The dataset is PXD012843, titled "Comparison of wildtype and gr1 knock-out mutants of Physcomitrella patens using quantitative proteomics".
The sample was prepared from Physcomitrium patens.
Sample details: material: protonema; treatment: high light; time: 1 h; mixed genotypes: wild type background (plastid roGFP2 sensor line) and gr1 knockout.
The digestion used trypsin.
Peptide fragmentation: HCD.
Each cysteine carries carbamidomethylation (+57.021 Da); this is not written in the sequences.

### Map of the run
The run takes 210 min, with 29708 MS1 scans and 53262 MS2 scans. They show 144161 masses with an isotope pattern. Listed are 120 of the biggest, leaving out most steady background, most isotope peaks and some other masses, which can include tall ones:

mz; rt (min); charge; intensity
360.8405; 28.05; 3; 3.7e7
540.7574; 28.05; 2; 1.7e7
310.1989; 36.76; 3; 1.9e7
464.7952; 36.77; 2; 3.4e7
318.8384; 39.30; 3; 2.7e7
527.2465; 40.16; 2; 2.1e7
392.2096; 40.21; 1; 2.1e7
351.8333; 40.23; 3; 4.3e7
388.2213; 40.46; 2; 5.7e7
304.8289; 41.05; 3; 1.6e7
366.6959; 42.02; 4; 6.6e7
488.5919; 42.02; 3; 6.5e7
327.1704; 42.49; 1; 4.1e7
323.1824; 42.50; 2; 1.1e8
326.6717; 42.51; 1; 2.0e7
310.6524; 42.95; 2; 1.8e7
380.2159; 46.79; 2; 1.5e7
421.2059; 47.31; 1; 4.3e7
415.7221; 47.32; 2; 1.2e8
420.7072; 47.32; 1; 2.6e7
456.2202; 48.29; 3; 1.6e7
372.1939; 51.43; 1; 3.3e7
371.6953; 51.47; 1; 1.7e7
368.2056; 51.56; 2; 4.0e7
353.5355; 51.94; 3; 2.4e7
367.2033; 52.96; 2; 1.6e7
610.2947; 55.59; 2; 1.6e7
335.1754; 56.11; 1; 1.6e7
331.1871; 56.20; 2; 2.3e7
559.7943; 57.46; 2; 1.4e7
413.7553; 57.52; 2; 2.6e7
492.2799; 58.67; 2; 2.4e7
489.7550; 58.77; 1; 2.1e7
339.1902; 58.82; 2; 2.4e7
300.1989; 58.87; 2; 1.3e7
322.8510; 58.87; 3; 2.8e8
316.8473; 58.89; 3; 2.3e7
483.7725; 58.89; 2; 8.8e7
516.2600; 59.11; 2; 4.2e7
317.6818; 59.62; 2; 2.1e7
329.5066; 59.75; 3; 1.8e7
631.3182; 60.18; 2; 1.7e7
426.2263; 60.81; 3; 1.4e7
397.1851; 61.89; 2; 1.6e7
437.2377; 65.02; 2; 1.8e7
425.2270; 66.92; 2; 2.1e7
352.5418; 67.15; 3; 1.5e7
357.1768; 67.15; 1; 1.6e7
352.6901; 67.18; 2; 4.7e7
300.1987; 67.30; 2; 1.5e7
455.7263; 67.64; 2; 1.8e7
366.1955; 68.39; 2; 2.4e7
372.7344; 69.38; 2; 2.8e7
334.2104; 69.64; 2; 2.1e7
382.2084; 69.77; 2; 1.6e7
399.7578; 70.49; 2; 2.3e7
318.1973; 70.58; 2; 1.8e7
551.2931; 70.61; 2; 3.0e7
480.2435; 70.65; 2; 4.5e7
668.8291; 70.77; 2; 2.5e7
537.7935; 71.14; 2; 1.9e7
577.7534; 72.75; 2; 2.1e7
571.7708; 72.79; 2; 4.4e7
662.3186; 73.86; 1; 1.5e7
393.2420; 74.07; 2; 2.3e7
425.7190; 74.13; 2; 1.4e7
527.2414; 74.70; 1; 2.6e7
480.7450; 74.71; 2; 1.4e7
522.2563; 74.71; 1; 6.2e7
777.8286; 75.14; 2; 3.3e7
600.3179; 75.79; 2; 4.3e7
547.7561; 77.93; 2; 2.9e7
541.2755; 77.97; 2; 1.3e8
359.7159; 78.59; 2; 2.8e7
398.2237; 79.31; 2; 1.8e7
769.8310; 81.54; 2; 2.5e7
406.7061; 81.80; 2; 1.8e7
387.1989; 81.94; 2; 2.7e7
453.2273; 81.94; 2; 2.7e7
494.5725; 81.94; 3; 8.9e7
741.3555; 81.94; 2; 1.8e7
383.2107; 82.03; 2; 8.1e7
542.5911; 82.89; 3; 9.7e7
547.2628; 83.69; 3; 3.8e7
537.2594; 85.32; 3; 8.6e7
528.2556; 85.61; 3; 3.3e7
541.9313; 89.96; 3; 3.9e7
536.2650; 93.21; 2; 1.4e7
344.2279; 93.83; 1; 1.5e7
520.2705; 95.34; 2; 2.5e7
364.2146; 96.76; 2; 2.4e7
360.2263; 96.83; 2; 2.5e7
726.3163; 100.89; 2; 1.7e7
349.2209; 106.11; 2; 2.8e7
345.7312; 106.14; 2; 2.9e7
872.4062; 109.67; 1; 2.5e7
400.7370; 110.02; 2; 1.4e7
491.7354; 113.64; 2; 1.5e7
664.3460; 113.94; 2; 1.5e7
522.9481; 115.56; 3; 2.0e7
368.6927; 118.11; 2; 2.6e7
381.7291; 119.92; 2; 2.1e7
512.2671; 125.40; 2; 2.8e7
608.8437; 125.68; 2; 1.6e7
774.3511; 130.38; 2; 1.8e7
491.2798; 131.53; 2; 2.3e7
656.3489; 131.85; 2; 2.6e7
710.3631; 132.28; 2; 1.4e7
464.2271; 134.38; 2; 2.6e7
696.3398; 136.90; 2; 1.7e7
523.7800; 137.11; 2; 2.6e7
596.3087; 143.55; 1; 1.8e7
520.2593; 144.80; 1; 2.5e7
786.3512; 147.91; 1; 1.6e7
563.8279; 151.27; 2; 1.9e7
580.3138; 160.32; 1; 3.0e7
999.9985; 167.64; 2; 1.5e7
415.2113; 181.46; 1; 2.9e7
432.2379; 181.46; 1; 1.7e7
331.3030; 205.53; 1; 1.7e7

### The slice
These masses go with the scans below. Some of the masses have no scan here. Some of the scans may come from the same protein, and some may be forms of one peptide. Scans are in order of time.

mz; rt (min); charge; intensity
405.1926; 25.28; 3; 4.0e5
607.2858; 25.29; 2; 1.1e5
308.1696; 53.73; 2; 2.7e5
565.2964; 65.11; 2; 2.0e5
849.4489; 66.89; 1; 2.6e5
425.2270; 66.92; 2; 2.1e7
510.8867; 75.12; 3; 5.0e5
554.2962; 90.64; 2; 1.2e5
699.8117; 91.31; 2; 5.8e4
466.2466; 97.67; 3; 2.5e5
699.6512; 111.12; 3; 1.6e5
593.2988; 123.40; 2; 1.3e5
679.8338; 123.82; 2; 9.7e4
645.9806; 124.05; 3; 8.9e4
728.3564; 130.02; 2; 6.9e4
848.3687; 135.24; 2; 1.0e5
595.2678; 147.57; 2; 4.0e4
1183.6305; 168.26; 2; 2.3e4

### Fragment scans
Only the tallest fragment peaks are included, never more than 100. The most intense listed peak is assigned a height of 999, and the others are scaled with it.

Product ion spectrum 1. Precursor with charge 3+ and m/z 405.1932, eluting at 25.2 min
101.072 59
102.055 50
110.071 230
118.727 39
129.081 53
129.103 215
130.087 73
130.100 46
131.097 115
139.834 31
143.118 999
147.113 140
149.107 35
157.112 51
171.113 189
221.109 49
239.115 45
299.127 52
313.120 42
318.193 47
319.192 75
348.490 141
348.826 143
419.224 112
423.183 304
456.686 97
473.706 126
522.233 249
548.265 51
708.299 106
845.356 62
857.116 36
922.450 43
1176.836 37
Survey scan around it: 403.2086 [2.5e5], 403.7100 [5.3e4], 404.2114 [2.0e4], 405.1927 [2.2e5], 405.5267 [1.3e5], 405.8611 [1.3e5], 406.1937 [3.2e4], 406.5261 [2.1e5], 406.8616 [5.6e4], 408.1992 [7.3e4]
Peptide call: GIPTHCESGQK
Chance of being right: 99%
Protein: Phytocyanin domain-containing protein (LOC112281611, A0A2K1KMZ0)
Fragment matches:
ion	m/z
y1	147.11
y4	419.22
y5	548.27
y6	708.30
y7	845.36
y7^2	423.18
y8^2	473.71
y9^2	522.23
y9^3	348.49
b2	171.11
y1-H2O	129.10
y1-NH3	130.09
a2	143.12
int. TH	239.12
Q immonium	101.07
E immonium	102.06
H immonium	110.07
y9^3 13C	348.83

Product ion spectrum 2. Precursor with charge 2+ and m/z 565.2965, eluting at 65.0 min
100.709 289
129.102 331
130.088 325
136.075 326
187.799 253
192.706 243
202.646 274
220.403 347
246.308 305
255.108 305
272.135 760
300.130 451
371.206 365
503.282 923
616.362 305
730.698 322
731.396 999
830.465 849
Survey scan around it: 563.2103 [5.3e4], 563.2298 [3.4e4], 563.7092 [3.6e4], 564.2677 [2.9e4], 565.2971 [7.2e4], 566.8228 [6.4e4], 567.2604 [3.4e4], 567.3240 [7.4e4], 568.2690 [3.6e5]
Peptide call: GGGGAVDIPASTK
Chance of being right: 90%
Protein: GBF-interacting protein 1 N-terminal domain-containing protein (LOC112286695, A0A2K1K2L4)
Fragment matches:
ion	m/z
y5	503.28
y6	616.36
y7	731.40
y8	830.47
b5	300.13
y1-H2O	129.10
y1-NH3	130.09
a5	272.14

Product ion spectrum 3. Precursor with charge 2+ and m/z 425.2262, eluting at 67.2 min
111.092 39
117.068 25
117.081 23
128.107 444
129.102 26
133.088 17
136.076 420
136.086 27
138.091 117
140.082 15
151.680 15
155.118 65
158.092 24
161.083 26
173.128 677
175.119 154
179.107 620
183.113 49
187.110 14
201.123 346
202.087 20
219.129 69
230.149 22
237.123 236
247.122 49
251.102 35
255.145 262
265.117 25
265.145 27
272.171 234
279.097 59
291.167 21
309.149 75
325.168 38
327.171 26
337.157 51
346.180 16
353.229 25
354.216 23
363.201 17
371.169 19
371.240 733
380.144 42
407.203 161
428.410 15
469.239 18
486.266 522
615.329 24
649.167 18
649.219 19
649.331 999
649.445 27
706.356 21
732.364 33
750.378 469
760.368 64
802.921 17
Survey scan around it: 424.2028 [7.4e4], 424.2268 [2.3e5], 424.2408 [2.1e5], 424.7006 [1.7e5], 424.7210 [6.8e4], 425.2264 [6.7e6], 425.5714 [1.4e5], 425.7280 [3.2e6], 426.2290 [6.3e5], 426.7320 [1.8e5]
Peptide call: VTYDVPR
Chance of being right: 99%
Protein: Phytocyanin domain-containing protein (LOC112281611, A0A2K1KMZ0)
Fragment matches:
ion	m/z
y1	175.12
y2	272.17
y3	371.24
y4	486.27
y5	649.33
y5^2	325.17
y6	750.38
b2	201.12
y1-NH3	158.09
y2-NH3	255.15
y3-H2O	353.23
y3-NH3	354.22
y4-NH3	469.24
y6-H2O	732.36
b2-H2O	183.11
b3-H2O	346.18
a2	173.13
int. TY-CO	237.12
int. YD-CO	251.10
int. TY	265.12
int. YD	279.10
int. TYD	380.14
Y immonium	136.08

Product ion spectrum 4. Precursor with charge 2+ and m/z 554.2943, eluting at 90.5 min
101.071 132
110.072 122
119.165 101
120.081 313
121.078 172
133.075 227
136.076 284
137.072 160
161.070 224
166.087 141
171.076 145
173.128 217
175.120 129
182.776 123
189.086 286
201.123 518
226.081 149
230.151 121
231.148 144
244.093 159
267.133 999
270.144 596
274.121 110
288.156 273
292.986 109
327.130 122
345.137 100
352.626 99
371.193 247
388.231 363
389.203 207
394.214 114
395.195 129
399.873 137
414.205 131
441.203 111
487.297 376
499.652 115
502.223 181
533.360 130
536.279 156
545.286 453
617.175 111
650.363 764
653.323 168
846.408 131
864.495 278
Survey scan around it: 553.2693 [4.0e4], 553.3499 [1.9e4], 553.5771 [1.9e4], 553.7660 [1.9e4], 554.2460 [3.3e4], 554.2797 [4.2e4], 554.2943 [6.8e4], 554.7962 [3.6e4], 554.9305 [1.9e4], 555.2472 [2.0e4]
Peptide call: QDTIYVVGGR
Chance of being right: 99%
Protein: Attractin/MKLN-like beta-propeller domain-containing protein (LOC112293527, A0A2K1J9Z1)
Fragment matches:
ion	m/z
y1	175.12
y4	388.23
y5	487.30
y6	650.36
y8	864.50
b2	244.09
b3	345.14
b2-H2O	226.08
b3-H2O	327.13
b4-NH3	441.20
a1	101.07
prec-H2O^2	545.29
Y immonium	136.08

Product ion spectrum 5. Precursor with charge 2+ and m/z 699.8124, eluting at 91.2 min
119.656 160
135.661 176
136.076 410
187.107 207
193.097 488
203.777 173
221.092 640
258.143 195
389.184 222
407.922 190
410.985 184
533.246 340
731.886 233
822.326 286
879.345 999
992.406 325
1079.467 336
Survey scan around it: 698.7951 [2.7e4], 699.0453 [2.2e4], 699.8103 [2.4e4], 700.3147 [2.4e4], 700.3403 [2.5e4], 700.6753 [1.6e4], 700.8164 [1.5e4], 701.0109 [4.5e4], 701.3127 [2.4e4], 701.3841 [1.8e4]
Peptide call: GYVSIGCEPCTR
Chance of being right: 90%
Protein: Adenosine 5' phosphosulfate reductase (apr, Q8L5D4)
Fragment matches:
ion	m/z
y4	533.25
y6	822.33
y7	879.35
y9	1079.47
b2	221.09
b4-H2O	389.18
a2	193.10
int. VS	187.11
int. SIG	258.14
Y immonium	136.08

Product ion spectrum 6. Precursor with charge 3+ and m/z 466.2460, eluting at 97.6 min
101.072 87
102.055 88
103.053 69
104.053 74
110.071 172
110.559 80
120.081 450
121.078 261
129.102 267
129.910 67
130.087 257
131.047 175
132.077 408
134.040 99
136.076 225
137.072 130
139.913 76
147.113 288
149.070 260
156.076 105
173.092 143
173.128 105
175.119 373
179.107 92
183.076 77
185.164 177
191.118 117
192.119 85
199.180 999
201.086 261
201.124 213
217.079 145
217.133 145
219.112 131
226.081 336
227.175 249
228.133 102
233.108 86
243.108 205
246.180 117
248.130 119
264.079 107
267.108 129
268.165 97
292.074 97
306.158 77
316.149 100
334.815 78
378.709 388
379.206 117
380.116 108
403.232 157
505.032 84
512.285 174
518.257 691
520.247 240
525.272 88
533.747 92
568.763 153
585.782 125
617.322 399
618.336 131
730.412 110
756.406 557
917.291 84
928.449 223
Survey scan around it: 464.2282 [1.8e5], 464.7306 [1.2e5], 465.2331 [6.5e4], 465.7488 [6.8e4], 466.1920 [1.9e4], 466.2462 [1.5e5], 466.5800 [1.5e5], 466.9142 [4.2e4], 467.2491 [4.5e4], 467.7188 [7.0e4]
Peptide call: LLNQGDPFHEVK
Chance of being right: 99%
Protein: GBF-interacting protein 1 N-terminal domain-containing protein (LOC112286695, A0A2K1K2L4)
Fragment matches:
ion	m/z
y1	147.11
y2	246.18
y4	512.29
y6	756.41
y6^2	378.71
y8	928.45
y10^2	585.78
b2	227.18
y1-H2O	129.10
y1-NH3	130.09
y3-H2O^2	179.11
y4-NH3^2	248.13
y9-NH3^2	520.25
a2	199.18
Q immonium	101.07
E immonium	102.06
H immonium	110.07
F immonium	120.08

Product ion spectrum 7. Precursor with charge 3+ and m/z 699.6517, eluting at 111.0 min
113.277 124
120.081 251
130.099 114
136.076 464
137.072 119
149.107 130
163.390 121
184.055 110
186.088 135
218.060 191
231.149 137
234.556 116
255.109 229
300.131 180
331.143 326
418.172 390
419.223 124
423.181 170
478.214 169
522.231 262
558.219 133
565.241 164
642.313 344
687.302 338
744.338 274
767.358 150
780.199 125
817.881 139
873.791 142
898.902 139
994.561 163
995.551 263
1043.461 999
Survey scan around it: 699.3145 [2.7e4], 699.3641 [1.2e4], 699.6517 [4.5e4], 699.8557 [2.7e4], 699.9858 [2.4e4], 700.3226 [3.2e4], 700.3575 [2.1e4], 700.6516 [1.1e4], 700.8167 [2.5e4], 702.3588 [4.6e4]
Peptide call: AGGNYFICGIPTHCESGQK isolated at M+1
Chance of being right: 90%
Protein: Phytocyanin domain-containing protein (LOC112281611, A0A2K1KMZ0)
Fragment matches:
ion	m/z
y4	419.22
y7^2	423.18
y9	1043.46
y9^2	522.23
y12^2	687.30
y15^2	898.90
b3	186.09
b4	300.13
int. CG	218.06
int. ICG	331.14
int. FICG	478.21
F immonium	120.08
Y immonium	136.08

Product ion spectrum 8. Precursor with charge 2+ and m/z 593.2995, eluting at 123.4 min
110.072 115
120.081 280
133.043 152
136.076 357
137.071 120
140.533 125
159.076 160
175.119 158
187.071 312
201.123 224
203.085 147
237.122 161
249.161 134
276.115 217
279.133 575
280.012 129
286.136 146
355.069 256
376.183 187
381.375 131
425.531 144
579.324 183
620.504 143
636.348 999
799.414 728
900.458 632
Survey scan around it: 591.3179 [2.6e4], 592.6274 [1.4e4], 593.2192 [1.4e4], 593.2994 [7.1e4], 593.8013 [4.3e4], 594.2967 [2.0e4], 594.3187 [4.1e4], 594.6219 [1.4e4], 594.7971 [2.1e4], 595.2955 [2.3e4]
Peptide call: ADVTYGGSLFR
Chance of being right: 99%
Protein: Attractin/MKLN-like beta-propeller domain-containing protein (LOC112293527, A0A2K1J9Z1)
Fragment matches:
ion	m/z
y1	175.12
y5	579.32
y6	636.35
y7	799.41
y8	900.46
b2	187.07
a2	159.08
int. VT	201.12
F immonium	120.08
Y immonium	136.08

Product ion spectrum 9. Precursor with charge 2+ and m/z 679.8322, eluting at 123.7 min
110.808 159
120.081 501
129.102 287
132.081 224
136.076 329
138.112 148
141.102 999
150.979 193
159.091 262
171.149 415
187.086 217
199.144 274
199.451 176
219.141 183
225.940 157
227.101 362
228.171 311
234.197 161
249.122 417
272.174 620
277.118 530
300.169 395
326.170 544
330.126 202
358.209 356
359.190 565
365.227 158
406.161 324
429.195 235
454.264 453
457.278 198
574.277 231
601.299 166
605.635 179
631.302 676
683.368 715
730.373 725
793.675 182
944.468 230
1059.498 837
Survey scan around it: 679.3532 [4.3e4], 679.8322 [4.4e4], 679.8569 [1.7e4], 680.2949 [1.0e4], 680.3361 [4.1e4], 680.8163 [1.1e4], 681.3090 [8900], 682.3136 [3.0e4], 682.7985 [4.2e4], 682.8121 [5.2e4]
Peptide call: LWDDVVGGSAPDK
Chance of being right: 99%
Protein: Uncharacterized protein (LOC112292757, A0A2K1JC63)
Fragment matches:
ion	m/z
y3	359.19
y6	574.28
y7	631.30
y8	730.37
y10	944.47
y11	1059.50
b2	300.17
y1-H2O	129.10
a2	272.17
int. DDV	330.13
int. DDVV	429.20
W immonium	159.09

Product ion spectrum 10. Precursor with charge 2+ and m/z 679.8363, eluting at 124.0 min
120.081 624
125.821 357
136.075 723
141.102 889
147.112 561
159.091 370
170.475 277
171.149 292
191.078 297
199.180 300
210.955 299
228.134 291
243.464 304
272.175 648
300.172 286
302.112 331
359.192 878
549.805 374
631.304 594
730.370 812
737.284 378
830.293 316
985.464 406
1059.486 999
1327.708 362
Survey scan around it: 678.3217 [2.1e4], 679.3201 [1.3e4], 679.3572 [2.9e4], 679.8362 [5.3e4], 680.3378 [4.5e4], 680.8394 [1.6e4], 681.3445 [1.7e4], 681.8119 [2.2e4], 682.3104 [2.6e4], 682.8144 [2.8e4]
Same precursor as scan 9 and at about the same time. The peaks in common include scan 9's b2, y3, y7, y8 and y11.
Peptide call: LWDDVVGGSAPDK
Chance of being right: 90%
Protein: Uncharacterized protein (LOC112292757, A0A2K1JC63)
Fragment matches:
ion	m/z
y1	147.11
y3	359.19
y7	631.30
y8	730.37
y11	1059.49
b2	300.17
a2	272.18
int. WD	302.11
W immonium	159.09

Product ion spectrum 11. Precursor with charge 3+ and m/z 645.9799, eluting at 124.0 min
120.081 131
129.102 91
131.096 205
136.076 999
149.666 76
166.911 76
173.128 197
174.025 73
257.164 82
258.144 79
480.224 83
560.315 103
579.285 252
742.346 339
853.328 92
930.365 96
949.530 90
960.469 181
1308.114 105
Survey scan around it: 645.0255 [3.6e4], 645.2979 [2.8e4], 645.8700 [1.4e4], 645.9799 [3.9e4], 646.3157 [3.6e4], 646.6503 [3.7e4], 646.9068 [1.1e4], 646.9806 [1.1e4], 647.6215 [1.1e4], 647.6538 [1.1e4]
Peptide call: HVNEVYYADDGIWVQK
Chance of being right: 90%
Protein: Attractin/MKLN-like beta-propeller domain-containing protein (LOC112293527, A0A2K1J9Z1)
Fragment matches:
ion	m/z
y4	560.32
y8	960.47
b5	579.29
b6	742.35
y1-H2O	129.10
y2-NH3	258.14
Y immonium	136.08

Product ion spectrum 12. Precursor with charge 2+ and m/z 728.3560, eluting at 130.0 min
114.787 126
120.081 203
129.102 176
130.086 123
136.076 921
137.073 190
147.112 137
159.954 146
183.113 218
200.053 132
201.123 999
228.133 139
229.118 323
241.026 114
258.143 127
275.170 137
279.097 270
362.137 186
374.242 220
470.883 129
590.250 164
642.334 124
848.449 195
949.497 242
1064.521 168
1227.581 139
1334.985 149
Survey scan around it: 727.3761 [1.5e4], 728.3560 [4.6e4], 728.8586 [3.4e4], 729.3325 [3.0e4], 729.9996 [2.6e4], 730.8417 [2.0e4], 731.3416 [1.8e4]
Peptide call: EVYDTMETIVQK
Chance of being right: 99%
Protein: heme oxygenase (biliverdin-producing) (LOC112290718, A9T3A8)
Fragment matches:
ion	m/z
y1	147.11
y2	275.17
y3	374.24
y7	848.45
y8	949.50
y9	1064.52
y10	1227.58
b2	229.12
y1-H2O	129.10
y1-NH3	130.09
y2-NH3	258.14
b5-H2O	590.25
a2	201.12
int. VQ	228.13
int. YD	279.10
int. TME	362.14
Y immonium	136.08

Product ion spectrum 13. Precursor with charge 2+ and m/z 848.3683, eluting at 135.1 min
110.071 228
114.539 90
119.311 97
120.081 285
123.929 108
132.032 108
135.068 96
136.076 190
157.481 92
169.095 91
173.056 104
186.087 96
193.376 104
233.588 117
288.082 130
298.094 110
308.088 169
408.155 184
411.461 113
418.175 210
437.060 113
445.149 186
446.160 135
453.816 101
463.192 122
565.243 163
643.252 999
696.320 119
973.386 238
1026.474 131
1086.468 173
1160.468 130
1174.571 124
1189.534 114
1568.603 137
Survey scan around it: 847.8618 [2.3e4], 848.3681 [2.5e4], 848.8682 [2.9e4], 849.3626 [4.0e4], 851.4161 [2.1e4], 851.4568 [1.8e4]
Peptide call: AGGNYFICGIPTHCE
Chance of being right: 99%
Protein: Phytocyanin domain-containing protein (LOC112281611, A0A2K1KMZ0)
Fragment matches:
ion	m/z
y2	308.09
y3	445.15
y5	643.25
y8	973.39
y9	1086.47
b3	186.09
b5	463.19
int. HC	298.09
H immonium	110.07
F immonium	120.08
Y immonium	136.08

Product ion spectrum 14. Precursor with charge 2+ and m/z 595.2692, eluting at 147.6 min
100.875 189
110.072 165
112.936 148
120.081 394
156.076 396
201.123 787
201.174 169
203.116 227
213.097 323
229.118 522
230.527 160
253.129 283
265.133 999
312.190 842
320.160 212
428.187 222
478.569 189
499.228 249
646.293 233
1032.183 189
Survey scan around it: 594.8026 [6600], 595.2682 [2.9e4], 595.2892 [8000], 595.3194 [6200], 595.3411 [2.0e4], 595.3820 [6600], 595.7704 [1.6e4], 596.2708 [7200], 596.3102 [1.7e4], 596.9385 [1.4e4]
Peptide call: DLEWFASQGH
Chance of being right: 99%
Protein: heme oxygenase (biliverdin-producing) (LOC112290718, A9T3A8)
Fragment matches:
ion	m/z
y1	156.08
y2	213.10
y4	428.19
y5	499.23
y6	646.29
b2	229.12
a2	201.12
H immonium	110.07
F immonium	120.08

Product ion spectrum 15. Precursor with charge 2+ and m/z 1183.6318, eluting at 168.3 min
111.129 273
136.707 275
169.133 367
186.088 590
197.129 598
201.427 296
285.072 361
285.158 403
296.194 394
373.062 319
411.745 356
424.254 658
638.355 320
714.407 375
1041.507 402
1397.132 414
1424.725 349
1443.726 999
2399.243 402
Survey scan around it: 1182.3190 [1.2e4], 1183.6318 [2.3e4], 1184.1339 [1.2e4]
Peptide call: ANVPVVQVDPAFEGLDGGPGSLVK isolated at M+1
Chance of being right: 60%
Also possible: something else (prob. 40%)
Protein: Adenosine 5' phosphosulfate reductase (apr, Q8L5D4), if the peptide is right
Fragment matches:
ion	m/z
y8	714.41
y15	1443.73
b2	186.09
b3	285.16
int. PVVQ	424.25
int. PVVQVD	638.36

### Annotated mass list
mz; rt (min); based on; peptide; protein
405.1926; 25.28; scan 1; GIPTHCESGQK; Phytocyanin domain-containing protein (A0A2K1KMZ0)
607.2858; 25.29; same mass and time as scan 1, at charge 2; GIPTHCESGQK; Phytocyanin domain-containing protein (A0A2K1KMZ0)
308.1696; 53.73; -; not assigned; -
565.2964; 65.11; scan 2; GGGGAVDIPASTK; GBF-interacting protein 1 N-terminal domain-containing protein (A0A2K1K2L4)
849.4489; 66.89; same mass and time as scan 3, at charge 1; VTYDVPR; Phytocyanin domain-containing protein (A0A2K1KMZ0)
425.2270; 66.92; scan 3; VTYDVPR; Phytocyanin domain-containing protein (A0A2K1KMZ0)
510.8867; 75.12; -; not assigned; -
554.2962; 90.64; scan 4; QDTIYVVGGR; Attractin/MKLN-like beta-propeller domain-containing protein (A0A2K1J9Z1)
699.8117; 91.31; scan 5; GYVSIGCEPCTR; apr
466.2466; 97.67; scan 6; LLNQGDPFHEVK; GBF-interacting protein 1 N-terminal domain-containing protein (A0A2K1K2L4)
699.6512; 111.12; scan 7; AGGNYFICGIPTHCESGQK isolated at M+1; Phytocyanin domain-containing protein (A0A2K1KMZ0)
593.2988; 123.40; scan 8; ADVTYGGSLFR; Attractin/MKLN-like beta-propeller domain-containing protein (A0A2K1J9Z1)
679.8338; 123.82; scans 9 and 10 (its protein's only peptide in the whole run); LWDDVVGGSAPDK; Uncharacterized protein (A0A2K1JC63) (rests on one peptide)
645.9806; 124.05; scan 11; HVNEVYYADDGIWVQK; Attractin/MKLN-like beta-propeller domain-containing protein (A0A2K1J9Z1)
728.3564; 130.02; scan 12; EVYDTMETIVQK; heme oxygenase (biliverdin-producing) (A9T3A8)
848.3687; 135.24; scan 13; AGGNYFICGIPTHCE; Phytocyanin domain-containing protein (A0A2K1KMZ0)
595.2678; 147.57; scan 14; DLEWFASQGH; heme oxygenase (biliverdin-producing) (A9T3A8)
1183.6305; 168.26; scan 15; ANVPVVQVDPAFEGLDGGPGSLVK isolated at M+1 (uncertain); apr, if the peptide is right

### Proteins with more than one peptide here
- Scans 1, 3, 7 and 13: 4 peptides of Phytocyanin domain-containing protein (LOC112281611, A0A2K1KMZ0). These scans cover residues 26-32 and 104-122 of its 177 residues.
- Scans 2 and 6: 2 peptides of GBF-interacting protein 1 N-terminal domain-containing protein (LOC112286695, A0A2K1K2L4). These scans cover residues 6-18 and 53-64 of its 962 residues.
- Scans 4, 8 and 11: 3 peptides of Attractin/MKLN-like beta-propeller domain-containing protein (LOC112293527, A0A2K1J9Z1). These scans cover residues 81-91, 167-176 and 339-354 of its 425 residues.
- Scans 12 and 14: 2 peptides of heme oxygenase (biliverdin-producing) (LOC112290718, A9T3A8). These scans cover residues 151-162 and 185-194 of its 310 residues.